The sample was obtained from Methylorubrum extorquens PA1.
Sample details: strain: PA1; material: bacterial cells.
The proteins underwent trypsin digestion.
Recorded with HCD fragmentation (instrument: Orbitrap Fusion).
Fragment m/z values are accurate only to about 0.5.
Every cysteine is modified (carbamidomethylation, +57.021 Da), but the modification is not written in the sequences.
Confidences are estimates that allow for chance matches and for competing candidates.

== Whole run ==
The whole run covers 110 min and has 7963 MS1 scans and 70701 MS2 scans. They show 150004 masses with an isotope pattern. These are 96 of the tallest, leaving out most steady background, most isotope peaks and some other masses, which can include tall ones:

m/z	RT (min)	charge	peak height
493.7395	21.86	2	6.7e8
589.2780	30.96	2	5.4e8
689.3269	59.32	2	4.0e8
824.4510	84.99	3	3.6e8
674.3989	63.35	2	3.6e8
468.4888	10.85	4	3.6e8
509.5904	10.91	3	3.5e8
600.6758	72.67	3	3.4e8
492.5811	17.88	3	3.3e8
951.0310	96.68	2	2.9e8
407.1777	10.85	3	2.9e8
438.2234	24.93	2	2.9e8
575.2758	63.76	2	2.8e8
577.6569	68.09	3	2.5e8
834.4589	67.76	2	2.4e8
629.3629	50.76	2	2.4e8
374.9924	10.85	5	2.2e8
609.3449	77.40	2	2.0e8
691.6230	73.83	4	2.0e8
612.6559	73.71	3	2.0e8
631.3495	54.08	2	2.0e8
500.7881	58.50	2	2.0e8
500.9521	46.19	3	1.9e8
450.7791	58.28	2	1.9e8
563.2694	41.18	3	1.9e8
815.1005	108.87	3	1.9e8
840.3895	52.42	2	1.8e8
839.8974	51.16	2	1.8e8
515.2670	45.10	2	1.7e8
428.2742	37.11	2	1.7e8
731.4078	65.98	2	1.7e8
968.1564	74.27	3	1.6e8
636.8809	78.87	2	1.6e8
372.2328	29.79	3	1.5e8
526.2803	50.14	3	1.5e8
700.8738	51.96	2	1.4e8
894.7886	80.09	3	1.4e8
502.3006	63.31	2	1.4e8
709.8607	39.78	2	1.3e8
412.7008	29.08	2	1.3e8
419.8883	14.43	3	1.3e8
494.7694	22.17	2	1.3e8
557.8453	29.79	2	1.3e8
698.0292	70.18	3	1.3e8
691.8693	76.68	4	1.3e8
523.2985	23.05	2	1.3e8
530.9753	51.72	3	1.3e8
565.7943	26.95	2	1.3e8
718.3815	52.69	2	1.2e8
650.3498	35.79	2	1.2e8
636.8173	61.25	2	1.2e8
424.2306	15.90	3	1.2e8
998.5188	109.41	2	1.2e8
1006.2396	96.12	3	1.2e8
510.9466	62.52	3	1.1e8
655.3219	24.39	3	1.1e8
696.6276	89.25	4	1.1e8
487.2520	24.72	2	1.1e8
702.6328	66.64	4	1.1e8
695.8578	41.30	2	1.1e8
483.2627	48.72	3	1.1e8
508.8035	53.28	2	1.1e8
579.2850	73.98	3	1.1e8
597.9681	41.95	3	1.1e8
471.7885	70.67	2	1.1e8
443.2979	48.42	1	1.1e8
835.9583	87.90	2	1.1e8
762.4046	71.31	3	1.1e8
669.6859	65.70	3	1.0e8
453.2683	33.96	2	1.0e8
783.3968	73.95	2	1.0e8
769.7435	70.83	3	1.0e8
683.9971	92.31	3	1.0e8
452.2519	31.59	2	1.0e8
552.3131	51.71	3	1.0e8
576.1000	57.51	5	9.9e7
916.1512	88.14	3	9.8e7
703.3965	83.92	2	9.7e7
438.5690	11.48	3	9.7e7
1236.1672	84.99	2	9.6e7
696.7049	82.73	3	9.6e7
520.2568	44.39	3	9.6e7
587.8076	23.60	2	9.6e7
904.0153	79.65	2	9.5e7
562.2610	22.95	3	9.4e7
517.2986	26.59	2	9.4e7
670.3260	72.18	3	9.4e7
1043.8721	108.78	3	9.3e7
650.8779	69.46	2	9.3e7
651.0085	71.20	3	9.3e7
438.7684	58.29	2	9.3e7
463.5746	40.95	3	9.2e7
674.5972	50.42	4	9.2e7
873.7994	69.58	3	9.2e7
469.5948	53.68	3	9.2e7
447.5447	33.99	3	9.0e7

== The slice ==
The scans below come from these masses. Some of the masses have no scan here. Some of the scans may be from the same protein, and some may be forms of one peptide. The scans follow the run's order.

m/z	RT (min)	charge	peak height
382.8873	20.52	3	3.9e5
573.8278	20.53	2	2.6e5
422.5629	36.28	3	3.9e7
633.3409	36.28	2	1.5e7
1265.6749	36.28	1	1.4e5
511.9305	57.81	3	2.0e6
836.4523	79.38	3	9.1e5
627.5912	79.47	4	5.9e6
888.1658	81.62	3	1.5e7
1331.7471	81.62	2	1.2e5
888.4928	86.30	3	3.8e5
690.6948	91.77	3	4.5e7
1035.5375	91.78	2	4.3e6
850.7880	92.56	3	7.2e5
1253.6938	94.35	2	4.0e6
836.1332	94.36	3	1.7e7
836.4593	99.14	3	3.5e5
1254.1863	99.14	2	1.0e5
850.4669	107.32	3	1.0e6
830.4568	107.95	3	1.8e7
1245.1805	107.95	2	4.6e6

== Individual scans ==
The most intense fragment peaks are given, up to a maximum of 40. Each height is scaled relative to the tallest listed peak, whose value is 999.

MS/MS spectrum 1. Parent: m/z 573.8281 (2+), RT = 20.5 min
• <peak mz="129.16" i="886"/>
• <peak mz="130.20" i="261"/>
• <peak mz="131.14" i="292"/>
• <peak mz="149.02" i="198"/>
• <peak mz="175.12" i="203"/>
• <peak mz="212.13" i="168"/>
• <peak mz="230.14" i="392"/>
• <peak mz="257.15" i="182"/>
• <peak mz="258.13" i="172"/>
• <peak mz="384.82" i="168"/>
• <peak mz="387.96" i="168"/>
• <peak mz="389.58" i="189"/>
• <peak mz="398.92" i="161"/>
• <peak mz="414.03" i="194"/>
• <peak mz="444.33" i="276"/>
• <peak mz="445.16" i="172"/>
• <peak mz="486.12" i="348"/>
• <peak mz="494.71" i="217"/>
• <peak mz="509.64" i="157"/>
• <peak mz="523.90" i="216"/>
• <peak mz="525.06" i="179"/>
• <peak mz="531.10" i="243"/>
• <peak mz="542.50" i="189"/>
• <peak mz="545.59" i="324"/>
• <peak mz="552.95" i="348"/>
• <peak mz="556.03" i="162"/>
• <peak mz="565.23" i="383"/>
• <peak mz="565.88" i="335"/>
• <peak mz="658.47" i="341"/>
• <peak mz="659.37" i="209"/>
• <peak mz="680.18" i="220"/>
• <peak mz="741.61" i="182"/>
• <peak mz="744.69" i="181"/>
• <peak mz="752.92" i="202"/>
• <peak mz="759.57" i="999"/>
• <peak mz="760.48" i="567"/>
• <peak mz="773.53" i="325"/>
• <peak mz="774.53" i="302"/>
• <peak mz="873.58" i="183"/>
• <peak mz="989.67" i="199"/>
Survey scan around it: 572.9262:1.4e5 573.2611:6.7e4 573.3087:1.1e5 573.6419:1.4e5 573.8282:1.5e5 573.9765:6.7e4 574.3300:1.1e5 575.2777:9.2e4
Peak identities: 175.12 = y1+ +R, 545.59 = y5+, 658.47 = y6+ +L, 759.57 = y7+ +T, 444.33 = y8++ +K, 131.14 = a2+, 873.58 = a9+, 565.23 = parent-H2O++, 760.48 = y7+ isotope
Top hit: SATKTLEAVAR
Conf.: confident, 99%
Source protein: Large ribosomal subunit protein bL25 (rplY, A9W5L4, Methylorubrum extorquens)

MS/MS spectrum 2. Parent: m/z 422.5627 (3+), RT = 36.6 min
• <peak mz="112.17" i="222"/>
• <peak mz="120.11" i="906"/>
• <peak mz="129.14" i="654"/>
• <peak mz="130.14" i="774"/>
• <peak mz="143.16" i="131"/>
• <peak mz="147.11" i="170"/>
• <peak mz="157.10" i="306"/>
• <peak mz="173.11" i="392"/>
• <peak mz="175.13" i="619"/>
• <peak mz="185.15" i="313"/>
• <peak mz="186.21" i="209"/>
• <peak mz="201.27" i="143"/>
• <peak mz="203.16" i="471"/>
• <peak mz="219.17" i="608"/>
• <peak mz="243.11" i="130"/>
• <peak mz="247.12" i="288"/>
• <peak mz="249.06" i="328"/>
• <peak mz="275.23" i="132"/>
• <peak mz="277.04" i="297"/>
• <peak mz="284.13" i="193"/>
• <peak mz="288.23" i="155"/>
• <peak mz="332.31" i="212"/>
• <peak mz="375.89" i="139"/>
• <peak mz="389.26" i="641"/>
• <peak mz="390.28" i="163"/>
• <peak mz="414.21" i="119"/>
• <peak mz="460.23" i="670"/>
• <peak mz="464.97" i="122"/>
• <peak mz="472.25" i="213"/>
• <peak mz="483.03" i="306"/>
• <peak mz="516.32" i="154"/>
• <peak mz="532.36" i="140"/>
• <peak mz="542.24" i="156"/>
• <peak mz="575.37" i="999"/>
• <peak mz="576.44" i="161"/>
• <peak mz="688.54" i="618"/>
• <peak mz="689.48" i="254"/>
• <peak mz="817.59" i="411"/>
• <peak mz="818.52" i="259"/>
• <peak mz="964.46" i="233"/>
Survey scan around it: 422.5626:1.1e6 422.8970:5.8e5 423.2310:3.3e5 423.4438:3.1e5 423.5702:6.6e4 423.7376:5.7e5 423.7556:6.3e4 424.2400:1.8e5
Peak identities: 147.11 = y1+ +K, 275.23 = y2+ +K, 332.31 = y3+ +G, 389.26 = y4+ +G, 460.23 = y5+ +A, 575.37 = y6+ +D, 288.23 = y6++, 688.54 = y7+ +I, 817.59 = y8+ +E, 964.46 = y9+ +F, 483.03 = y9++, 532.36 = y10++ +V, 203.16 = b2+ +TT, 129.14 = y1-H2O+, 185.15 = b2-H2O+, 284.13 = b3-H2O+, 175.13 = a2+, 120.11 = immonium F, 390.28 = y4+ isotope, 576.44 = y6+ isotope, 689.48 = y7+ isotope, 818.52 = y8+ isotope
Top hit: TTVFEIDAGGKK
Conf.: confident, 99%
Source protein: Large ribosomal subunit protein bL25 (rplY, A9W5L4, Methylorubrum extorquens)

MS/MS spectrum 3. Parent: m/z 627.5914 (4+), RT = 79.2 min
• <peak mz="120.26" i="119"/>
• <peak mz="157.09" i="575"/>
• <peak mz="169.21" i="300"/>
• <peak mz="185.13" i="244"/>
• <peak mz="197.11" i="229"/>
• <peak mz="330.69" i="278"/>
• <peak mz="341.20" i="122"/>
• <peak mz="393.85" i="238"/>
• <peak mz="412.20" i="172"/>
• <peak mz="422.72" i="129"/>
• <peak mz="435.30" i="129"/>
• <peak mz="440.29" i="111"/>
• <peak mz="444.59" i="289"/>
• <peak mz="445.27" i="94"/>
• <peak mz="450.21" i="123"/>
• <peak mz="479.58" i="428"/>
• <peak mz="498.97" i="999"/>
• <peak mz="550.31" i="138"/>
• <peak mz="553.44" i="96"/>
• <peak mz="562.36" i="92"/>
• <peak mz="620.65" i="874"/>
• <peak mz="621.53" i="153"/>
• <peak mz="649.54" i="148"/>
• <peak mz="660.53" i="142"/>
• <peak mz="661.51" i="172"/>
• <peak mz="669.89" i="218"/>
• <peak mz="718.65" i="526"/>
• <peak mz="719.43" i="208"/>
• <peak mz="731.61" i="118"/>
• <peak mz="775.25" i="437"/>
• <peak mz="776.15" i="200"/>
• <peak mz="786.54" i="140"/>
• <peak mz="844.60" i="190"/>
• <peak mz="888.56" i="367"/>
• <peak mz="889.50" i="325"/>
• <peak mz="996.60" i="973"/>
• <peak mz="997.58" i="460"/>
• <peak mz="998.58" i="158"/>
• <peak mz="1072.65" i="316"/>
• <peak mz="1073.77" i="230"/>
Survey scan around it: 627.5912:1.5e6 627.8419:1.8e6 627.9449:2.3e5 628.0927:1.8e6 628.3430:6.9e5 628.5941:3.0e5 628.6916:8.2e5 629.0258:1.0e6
Peak identities: 435.30 = y3+ +FLR, 550.31 = y4+ +D, 649.54 = y5+ +V, 786.54 = y6+ +H, 393.85 = y6++, 996.60 = y8+ +PL, 498.97 = y8++, 620.65 = y11++ +SGV, 718.65 = y13++ +PV, 775.25 = y20+++, 185.13 = b2+ +AI, 553.44 = b5+ +PRD, 844.60 = b7+ +YQ, 422.72 = b7++, 1072.65 = b9+ +LD, 157.09 = a2+ or y1-H2O+, 479.58 = y13+++ or b8++, 120.26 = immonium F, 997.58 = y8+ isotope, 1073.77 = b9+ isotope
Top hit: AIPRDYQLDPVSGVPLHVDFLR
Conf.: confident, 99%
Source protein: Large ribosomal subunit protein bL25 (rplY, A9W5L4, Methylorubrum extorquens)

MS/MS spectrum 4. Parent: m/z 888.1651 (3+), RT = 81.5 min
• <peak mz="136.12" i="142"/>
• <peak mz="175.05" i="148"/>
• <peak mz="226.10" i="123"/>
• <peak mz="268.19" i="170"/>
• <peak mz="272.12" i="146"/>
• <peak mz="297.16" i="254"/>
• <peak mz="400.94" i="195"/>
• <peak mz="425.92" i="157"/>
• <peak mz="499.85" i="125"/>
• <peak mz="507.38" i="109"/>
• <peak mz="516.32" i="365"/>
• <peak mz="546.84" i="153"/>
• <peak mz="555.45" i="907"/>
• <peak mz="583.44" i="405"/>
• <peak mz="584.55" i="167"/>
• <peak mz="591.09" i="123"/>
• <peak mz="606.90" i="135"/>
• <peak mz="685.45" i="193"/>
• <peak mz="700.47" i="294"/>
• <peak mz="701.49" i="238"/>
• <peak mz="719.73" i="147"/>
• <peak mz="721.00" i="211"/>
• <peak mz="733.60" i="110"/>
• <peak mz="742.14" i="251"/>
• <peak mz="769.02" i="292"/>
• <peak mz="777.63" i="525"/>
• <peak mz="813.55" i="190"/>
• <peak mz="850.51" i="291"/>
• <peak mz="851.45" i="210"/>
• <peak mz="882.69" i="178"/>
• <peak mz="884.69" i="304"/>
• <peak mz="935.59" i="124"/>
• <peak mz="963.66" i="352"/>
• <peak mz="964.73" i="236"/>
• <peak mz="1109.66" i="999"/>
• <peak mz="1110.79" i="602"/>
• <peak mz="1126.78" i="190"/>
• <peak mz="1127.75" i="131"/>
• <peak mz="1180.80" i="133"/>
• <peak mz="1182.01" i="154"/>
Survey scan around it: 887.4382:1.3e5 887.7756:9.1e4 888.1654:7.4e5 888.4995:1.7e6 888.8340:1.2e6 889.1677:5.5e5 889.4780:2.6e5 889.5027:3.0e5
Peak identities: 175.05 = y1+ +R, 516.32 = y4+ +DLI, 700.47 = y6+ +AI, 813.55 = y7+ +I, 884.69 = y8+ +A, 1109.66 = y10+ +PQ, 555.45 = y10++, 1180.80 = y11+ +A, 591.09 = y11++, 583.44 = b5+, 425.92 = b8++ +PAV, 963.66 = b9+ +I, 1126.78 = b10+ +Y, 742.14 = b14++, 777.63 = b15++ +A, 268.19 = b2-NH3+, 935.59 = a9+, 850.51 = b8+ or y16++, 136.12 = immonium Y, 584.55 = b5+ isotope, 964.73 = b9+ isotope, 1110.79 = y10+ isotope, 1127.75 = b10+ isotope
Top hit: RQGQIPAVIYGGNQAPQAIAIDLIR
Conf.: confident, 99%
Source protein: Large ribosomal subunit protein bL25 (rplY, A9W5L4, Methylorubrum extorquens)

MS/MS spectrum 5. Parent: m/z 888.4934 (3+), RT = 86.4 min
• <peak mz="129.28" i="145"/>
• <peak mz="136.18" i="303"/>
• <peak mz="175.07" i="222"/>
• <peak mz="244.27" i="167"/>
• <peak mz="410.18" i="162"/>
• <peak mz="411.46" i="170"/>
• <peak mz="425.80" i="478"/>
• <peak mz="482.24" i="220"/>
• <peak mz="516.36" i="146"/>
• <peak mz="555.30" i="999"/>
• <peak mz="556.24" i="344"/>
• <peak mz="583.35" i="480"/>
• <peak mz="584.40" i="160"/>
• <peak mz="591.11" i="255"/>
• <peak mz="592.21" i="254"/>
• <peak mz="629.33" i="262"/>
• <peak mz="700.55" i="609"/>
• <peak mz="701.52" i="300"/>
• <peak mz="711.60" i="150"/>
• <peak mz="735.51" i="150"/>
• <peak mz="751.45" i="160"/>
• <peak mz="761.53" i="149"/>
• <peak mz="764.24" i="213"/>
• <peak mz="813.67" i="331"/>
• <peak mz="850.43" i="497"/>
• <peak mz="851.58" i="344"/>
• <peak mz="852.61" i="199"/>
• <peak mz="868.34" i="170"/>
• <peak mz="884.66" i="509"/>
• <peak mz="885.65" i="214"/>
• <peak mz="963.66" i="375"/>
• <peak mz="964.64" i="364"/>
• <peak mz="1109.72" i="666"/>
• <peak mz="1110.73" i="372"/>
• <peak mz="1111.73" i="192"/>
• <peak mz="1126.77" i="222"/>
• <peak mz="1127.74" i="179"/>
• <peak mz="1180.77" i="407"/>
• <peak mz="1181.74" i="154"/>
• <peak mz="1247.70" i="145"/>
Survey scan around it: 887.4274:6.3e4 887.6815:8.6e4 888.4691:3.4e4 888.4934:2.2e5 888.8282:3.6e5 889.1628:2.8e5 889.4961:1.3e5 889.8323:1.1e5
Compared with scan 4, this peptide measures about 0.98 Da heavier. The peaks in common include scan 4's y1+, y4+, y6+, y7+, y8+, y10+, y11+ and y11++.
Peak identities: 175.07 = y1+ +R, 516.36 = y4+ +DLI, 629.33 = y5+ +I, 700.55 = y6+ +A, 813.67 = y7+ +I, 884.66 = y8+ +A, 1109.72 = y10+ +PQ, 1180.77 = y11+ +A, 591.11 = y11++, 583.35 = b5+, 751.45 = b7+ +PA, 850.43 = b8+ +V, 425.80 = b8++, 963.66 = b9+ +I, 482.24 = b9++, 1126.77 = b10+ +Y, 129.28 = a1+, 136.18 = immonium Y, 584.40 = b5+ isotope, 701.52 = y6+ isotope, 851.58 = b8+ isotope, 885.65 = y8+ isotope, 1110.73 = y10+ isotope, 1127.74 = b10+ isotope, 1181.74 = y11+ isotope
Top hit: RQGQIPAVIYGGN[Deamidated]QAPQAIAIDLIR
Conf.: possible, 60%
Alternatives: RQGQIPAVIYGGNQ[Deamidated]APQAIAIDLIR, unlikely, 25%; RQGQIPAVIYGGNQAPQ[Deamidated]AIAIDLIR, unlikely, 5%
These differ only in where the modification sits.
Source protein: Large ribosomal subunit protein bL25 (rplY, A9W5L4, Methylorubrum extorquens)

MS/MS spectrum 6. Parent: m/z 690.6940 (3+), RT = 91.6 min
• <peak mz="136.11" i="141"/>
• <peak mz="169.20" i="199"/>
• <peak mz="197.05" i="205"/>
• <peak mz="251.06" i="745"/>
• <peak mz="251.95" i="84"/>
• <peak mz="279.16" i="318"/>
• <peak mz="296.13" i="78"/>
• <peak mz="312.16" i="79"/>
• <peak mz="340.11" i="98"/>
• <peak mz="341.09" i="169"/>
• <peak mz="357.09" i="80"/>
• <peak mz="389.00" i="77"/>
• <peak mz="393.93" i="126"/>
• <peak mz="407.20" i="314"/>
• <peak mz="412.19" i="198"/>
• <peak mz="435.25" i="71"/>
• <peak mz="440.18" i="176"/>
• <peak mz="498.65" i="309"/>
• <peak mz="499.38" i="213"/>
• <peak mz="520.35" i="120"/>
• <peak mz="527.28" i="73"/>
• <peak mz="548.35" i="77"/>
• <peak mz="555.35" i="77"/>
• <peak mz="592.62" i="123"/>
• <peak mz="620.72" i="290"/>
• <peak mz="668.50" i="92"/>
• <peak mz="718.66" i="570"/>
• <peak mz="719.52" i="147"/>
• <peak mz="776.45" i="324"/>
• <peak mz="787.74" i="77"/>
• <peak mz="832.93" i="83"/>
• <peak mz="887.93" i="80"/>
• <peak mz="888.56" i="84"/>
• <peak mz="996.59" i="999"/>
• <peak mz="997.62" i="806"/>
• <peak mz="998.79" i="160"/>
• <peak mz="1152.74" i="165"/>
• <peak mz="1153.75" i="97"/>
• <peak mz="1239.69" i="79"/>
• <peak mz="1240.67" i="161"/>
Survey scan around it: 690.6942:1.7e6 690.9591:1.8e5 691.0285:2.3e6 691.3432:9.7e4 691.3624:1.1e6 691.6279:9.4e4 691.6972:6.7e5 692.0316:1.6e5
Against scan 3, this peptide measures about 437.28 Da lighter. Recurring here: that scan's y3+, y6++, y8+, y11++ and y13++. Shifted by that mass: scan 3's b7+ to 407.20 (b3+ here).
Peak identities: 435.25 = y3+ +FLR, 393.93 = y6++ +HVD, 996.59 = y8+ +PL, 548.35 = y9++ +V, 1152.74 = y10+ +G, 1239.69 = y11+ +S, 620.72 = y11++, 718.66 = y13++ +PV, 832.93 = y15++ +LD, 555.35 = y15+++, 279.16 = b2+ +DY, 407.20 = b3+ +Q, 520.35 = b4+ +L, 251.06 = a2+, 136.11 = immonium Y, 997.62 = y8+ isotope, 1153.75 = y10+ isotope
Top hit: DYQLDPVSGVPLHVDFLR
Conf.: confident, 99%
Source protein: Large ribosomal subunit protein bL25 (rplY, A9W5L4, Methylorubrum extorquens)

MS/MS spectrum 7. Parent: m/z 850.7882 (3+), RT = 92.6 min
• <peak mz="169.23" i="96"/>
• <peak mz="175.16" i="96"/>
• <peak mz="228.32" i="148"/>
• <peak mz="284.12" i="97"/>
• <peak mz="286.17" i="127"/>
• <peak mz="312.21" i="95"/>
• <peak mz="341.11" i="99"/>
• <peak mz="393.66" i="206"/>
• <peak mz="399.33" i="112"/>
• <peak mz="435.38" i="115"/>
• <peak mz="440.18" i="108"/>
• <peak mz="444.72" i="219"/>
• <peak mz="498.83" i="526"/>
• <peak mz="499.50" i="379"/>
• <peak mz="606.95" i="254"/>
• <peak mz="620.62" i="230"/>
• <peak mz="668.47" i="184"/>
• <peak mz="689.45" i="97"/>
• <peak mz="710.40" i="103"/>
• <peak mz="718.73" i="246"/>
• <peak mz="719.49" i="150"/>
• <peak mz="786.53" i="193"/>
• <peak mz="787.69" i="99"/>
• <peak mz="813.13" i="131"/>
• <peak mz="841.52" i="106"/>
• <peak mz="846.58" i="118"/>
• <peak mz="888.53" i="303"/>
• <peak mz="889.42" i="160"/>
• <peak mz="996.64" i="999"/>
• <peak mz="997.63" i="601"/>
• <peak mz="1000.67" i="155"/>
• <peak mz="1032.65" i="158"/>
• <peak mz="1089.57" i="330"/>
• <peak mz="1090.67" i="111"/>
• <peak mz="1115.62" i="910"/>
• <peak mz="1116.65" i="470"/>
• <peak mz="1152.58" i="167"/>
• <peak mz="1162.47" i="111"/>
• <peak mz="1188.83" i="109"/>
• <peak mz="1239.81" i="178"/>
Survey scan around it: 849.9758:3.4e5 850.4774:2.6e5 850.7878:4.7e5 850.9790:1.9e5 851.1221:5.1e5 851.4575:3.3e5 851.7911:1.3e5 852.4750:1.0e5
Peak identities: 175.16 = y1+ +R, 435.38 = y3+ +FL, 786.53 = y6+ +HVD, 996.64 = y8+ +PL, 498.83 = y8++, 1239.81 = y11+ +SGV, 620.62 = y11++, 718.73 = y13++ +PV, 1162.47 = y20++, 813.13 = y21+++ +I, 228.32 = b2+ +[Carbamyl]-AI, 1000.67 = b8+, 1115.62 = b9+ +D, 606.95 = b10++ +P, 1188.83 = b21++, 787.69 = y6+ isotope, 997.63 = y8+ isotope, 1116.65 = b9+ isotope
Top hit: [Carbamyl]-AIPRDYQLDPVSGVPLHVDFLR
Conf.: unlikely, 25%
Alternatives: something unlisted, likely, 75%
Source protein: Large ribosomal subunit protein bL25 (rplY, A9W5L4, Methylorubrum extorquens), if the peptide is right

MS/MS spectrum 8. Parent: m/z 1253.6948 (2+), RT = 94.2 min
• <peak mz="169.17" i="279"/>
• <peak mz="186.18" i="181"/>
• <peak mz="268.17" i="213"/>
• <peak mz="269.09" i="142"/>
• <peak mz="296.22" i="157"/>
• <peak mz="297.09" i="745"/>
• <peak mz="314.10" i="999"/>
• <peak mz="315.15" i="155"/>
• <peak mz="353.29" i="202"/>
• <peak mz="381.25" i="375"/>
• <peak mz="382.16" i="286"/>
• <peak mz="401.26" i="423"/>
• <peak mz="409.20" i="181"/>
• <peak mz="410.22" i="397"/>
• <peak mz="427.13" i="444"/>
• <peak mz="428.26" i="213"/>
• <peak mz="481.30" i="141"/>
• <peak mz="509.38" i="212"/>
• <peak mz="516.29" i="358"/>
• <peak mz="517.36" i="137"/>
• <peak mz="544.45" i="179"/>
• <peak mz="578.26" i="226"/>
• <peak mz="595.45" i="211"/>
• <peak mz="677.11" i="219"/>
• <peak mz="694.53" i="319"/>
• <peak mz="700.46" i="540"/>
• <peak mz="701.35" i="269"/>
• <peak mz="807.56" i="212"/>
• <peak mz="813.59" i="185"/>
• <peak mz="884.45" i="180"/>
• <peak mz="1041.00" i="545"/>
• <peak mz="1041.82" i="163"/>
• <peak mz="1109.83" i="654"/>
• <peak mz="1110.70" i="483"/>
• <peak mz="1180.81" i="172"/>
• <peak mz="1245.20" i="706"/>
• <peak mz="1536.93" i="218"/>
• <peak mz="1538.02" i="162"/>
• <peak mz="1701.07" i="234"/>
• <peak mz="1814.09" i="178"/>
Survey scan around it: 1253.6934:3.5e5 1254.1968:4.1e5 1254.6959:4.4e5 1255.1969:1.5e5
Relative to scan 4, the neutral mass is about 156.10 Da lighter. Recurring here: scan 4's y4+, y6+, y7+, y8+, y10+ and y11+. Moved by the same mass: that scan's b5+ to 427.13 (b4+ here), b9+ to 807.56 (b8+ here).
Peak identities: 401.26 = y3+ +LIR, 516.29 = y4+ +D, 700.46 = y6+ +AI, 813.59 = y7+ +I, 884.45 = y8+ +A, 1109.83 = y10+ +PQ, 1180.81 = y11+ +A, 1536.93 = y15+, 1041.00 = y20++, 186.18 = b2+ +QG, 314.10 = b3+ +Q, 427.13 = b4+ +I, 595.45 = b6+ +PA, 694.53 = b7+ +V, 807.56 = b8+ +I, 169.17 = b2-NH3+, 296.22 = b3-H2O+, 297.09 = b3-NH3+, 409.20 = b4-H2O+, 410.22 = b4-NH3+, 578.26 = b6-NH3+, 517.36 = y4+ isotope, 701.35 = y6+ isotope, 1110.70 = y10+ isotope, 1538.02 = y15+ isotope
Top hit: QGQIPAVIYGGNQAPQAIAIDLIR
Conf.: confident, 99%
Source protein: Large ribosomal subunit protein bL25 (rplY, A9W5L4, Methylorubrum extorquens)

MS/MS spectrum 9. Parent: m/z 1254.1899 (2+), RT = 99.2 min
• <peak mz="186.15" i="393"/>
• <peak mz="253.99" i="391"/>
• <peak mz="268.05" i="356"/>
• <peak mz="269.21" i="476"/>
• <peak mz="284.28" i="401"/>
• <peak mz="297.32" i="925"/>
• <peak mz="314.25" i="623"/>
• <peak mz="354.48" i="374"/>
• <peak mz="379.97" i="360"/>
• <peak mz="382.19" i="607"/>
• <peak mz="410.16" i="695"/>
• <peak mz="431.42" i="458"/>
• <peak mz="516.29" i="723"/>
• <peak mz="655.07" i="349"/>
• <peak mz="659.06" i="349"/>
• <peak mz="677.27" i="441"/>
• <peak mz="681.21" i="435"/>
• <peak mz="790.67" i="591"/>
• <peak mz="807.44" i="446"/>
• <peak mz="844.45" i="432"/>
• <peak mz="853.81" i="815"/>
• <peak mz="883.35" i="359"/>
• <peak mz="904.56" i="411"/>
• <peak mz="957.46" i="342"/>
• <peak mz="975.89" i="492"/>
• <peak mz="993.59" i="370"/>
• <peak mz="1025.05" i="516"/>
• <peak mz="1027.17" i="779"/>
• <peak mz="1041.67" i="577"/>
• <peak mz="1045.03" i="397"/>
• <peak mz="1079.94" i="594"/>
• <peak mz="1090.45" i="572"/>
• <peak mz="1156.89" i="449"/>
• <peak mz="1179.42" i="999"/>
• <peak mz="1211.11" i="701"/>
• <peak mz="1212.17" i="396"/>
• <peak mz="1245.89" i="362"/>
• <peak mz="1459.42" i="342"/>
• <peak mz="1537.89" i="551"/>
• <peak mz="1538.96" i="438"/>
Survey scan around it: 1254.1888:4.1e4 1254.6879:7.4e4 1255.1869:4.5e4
Peak identities: 516.29 = y4+, 655.07 = y12++, 1537.89 = y15+ +GGN[Deamidated], 186.15 = b2+ +QG, 314.25 = b3+ +Q, 807.44 = b8+, 410.16 = b4-NH3+, 677.27 = b7-NH3+, 1538.96 = y15+ isotope
Top hit: QGQIPAVIYGGN[Deamidated]QAPQAIAIDLIR
Conf.: unlikely, 20%
Alternatives: QGQIPAVIYGGNQ[Deamidated]APQAIAIDLIR, unlikely, 5%; something unlisted, likely, 75%
These differ only in where the modification sits.
Source protein: Large ribosomal subunit protein bL25 (rplY, A9W5L4, Methylorubrum extorquens), if the peptide is right

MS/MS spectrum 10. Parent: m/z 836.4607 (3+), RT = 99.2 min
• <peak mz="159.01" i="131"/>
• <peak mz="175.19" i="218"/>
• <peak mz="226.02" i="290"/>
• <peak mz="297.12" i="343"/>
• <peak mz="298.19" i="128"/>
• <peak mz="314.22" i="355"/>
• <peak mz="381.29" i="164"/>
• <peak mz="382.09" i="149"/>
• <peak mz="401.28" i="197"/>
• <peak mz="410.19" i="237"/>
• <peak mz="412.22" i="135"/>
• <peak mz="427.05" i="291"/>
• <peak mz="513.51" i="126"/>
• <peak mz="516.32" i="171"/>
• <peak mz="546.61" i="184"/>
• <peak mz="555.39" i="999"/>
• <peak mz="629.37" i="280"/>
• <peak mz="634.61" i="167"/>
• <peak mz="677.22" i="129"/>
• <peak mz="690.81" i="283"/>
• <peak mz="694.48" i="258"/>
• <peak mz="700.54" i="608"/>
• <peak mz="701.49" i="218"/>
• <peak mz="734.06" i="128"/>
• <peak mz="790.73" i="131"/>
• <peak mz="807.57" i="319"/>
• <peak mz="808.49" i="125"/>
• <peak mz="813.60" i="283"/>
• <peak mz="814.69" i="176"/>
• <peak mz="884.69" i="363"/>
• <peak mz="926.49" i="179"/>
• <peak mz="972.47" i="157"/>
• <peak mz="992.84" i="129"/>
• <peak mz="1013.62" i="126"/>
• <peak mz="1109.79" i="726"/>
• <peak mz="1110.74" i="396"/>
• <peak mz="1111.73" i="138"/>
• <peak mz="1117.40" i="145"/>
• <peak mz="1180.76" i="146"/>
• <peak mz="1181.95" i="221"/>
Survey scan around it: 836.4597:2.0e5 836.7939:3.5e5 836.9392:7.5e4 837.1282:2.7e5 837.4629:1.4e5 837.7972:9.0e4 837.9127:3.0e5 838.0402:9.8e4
Against scan 8, the neutral mass is about 0.99 Da heavier. The peaks in common include scan 8's b8+, y3+, y4+, y6+, y7+, y8+, y10+ and y11+.
Peak identities: 175.19 = y1+ +R, 401.28 = y3+ +LI, 516.32 = y4+ +D, 629.37 = y5+ +I, 700.54 = y6+ +A, 813.60 = y7+ +I, 884.69 = y8+ +A, 1109.79 = y10+ +PQ, 555.39 = y10++, 1180.76 = y11+ +A, 992.84 = y19++, 314.22 = b3+ +QGQ, 694.48 = b7+, 807.57 = b8+ +I, 297.12 = b3-NH3+, 410.19 = b4-NH3+, 701.49 = y6+ isotope, 808.49 = b8+ isotope, 814.69 = y7+ isotope
Top hit: QGQIPAVIYGGN[Deamidated]QAPQAIAIDLIR
Conf.: possible, 55%
Alternatives: QGQIPAVIYGGNQ[Deamidated]APQAIAIDLIR, unlikely, 20%; QGQIPAVIYGGNQAPQ[Deamidated]AIAIDLIR, unlikely, 20%
These differ only in where the modification sits.
Source protein: Large ribosomal subunit protein bL25 (rplY, A9W5L4, Methylorubrum extorquens)

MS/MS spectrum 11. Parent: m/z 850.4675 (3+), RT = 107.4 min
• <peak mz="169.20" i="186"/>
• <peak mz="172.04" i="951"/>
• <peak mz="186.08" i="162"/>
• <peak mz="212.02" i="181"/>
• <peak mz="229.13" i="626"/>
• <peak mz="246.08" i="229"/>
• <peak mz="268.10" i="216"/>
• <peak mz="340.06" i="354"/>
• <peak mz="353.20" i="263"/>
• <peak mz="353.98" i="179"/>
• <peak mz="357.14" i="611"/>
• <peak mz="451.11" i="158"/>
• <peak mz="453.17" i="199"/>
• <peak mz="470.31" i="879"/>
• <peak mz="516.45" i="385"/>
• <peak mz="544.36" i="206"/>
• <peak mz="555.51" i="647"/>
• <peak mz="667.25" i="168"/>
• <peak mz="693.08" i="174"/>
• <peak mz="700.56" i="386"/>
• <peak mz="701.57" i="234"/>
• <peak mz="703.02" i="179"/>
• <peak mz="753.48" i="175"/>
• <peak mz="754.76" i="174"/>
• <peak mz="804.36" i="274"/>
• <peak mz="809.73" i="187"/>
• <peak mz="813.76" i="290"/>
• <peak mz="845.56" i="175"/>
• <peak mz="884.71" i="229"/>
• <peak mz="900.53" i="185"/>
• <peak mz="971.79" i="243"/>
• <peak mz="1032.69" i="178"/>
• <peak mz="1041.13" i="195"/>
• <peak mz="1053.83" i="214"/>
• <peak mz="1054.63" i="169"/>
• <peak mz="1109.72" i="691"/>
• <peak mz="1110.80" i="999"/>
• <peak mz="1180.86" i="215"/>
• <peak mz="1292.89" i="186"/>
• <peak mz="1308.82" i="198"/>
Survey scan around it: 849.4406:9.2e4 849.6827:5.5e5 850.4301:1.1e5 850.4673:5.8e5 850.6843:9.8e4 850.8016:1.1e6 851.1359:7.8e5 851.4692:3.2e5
Peak identities: 516.45 = y4+, 700.56 = y6+ +AI, 813.76 = y7+ +I, 884.71 = y8+ +A, 1109.72 = y10+ +PQ, 555.51 = y10++, 1180.86 = y11+ +A, 1308.82 = y12+ +Q, 172.04 = b1+ +[Carbamyl]-Q, 229.13 = b2+ +G, 357.14 = b3+ +Q, 470.31 = b4+ +I, 703.02 = y13-H2O++, 212.02 = b2-NH3+, 453.17 = b4-NH3+
Top hit: [Carbamyl]-QGQIPAVIYGGNQAPQAIAIDLIR
Conf.: possible, 40%
Alternatives: something unlisted, possible, 60%
Source protein: Large ribosomal subunit protein bL25 (rplY, A9W5L4, Methylorubrum extorquens), if the peptide is right

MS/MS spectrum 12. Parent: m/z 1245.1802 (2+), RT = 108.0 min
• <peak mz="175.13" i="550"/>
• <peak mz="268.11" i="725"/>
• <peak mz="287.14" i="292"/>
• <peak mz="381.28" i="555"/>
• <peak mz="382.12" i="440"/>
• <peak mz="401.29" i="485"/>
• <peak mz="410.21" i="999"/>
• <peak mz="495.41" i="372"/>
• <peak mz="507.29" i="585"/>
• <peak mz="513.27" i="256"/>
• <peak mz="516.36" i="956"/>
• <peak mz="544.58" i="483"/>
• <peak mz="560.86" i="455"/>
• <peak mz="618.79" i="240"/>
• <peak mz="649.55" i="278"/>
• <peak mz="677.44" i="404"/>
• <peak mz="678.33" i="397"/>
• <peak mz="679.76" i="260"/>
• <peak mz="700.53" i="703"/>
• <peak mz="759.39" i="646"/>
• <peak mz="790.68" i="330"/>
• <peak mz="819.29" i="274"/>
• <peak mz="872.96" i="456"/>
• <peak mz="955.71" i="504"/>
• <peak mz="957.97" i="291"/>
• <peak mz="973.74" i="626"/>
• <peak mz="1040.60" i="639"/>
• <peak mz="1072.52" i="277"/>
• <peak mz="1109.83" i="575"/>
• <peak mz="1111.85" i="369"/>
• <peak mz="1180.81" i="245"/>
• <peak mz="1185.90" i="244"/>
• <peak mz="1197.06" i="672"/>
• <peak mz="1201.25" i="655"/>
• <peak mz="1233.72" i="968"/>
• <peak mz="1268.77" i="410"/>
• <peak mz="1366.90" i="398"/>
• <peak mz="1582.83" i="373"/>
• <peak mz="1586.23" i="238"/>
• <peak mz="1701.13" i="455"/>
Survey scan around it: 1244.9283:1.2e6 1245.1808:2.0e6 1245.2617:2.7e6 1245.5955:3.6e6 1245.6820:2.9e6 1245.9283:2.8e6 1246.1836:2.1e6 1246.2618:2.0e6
Compared with scan 8, the neutral mass is about 17.03 Da lighter. Shared peaks include scan 8's y3+, y4+, y6+, y10+, y11+ and y20++. Shifted by that mass: that scan's b4+ to 410.21, b7+ to 677.44.
Peak identities: 175.13 = y1+ +R, 401.29 = y3+ +LI, 516.36 = y4+ +D, 700.53 = y6+ +AI, 1109.83 = y10+, 1180.81 = y11+ +A, 1040.60 = y20++, 410.21 = b4+, 507.29 = b5+ +P, 677.44 = b7+ +AV
Top hit: [Gln->pyro-Glu]-QGQIPAVIYGGNQAPQAIAIDLIR
Conf.: probable, 90%
Source protein: Large ribosomal subunit protein bL25 (rplY, A9W5L4, Methylorubrum extorquens)

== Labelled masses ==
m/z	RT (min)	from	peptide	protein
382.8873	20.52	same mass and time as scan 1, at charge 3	SATKTLEAVAR	rplY
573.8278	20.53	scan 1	SATKTLEAVAR	rplY
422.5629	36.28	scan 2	TTVFEIDAGGKK	rplY
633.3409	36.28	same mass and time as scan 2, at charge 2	TTVFEIDAGGKK	rplY
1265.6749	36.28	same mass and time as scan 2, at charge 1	TTVFEIDAGGKK	rplY
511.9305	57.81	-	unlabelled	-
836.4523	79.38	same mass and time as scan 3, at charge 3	AIPRDYQLDPVSGVPLHVDFLR	rplY
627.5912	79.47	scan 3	AIPRDYQLDPVSGVPLHVDFLR	rplY
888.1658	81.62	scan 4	RQGQIPAVIYGGNQAPQAIAIDLIR	rplY
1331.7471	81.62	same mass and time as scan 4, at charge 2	RQGQIPAVIYGGNQAPQAIAIDLIR	rplY
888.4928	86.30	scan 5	RQGQIPAVIYGGN[Deamidated]QAPQAIAIDLIR (site uncertain)	rplY
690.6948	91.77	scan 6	DYQLDPVSGVPLHVDFLR	rplY
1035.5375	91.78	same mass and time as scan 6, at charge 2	DYQLDPVSGVPLHVDFLR	rplY
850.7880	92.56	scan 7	[Carbamyl]-AIPRDYQLDPVSGVPLHVDFLR (only a guess)	rplY, if the peptide is right
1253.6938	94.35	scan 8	QGQIPAVIYGGNQAPQAIAIDLIR	rplY
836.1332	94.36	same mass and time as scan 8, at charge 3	QGQIPAVIYGGNQAPQAIAIDLIR	rplY
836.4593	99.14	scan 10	QGQIPAVIYGGN[Deamidated]QAPQAIAIDLIR (site uncertain)	rplY
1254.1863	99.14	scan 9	QGQIPAVIYGGN[Deamidated]QAPQAIAIDLIR (only a guess)	rplY, if the peptide is right
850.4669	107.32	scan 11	[Carbamyl]-QGQIPAVIYGGNQAPQAIAIDLIR (only a guess)	rplY, if the peptide is right
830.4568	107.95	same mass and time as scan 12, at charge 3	[Gln->pyro-Glu]-QGQIPAVIYGGNQAPQAIAIDLIR	rplY
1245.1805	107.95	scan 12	[Gln->pyro-Glu]-QGQIPAVIYGGNQAPQAIAIDLIR	rplY

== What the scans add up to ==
- Scans 1, 2, 3, 4, 5, 6, 8, 10 and 12: 6 peptides of Large ribosomal subunit protein bL25 (rplY, A9W5L4, Methylorubrum extorquens). These scans cover residues 2-12, 25-49, 61-72 and 75-96 of its 228 residues. Scans 7, 9 and 11 may belong here too.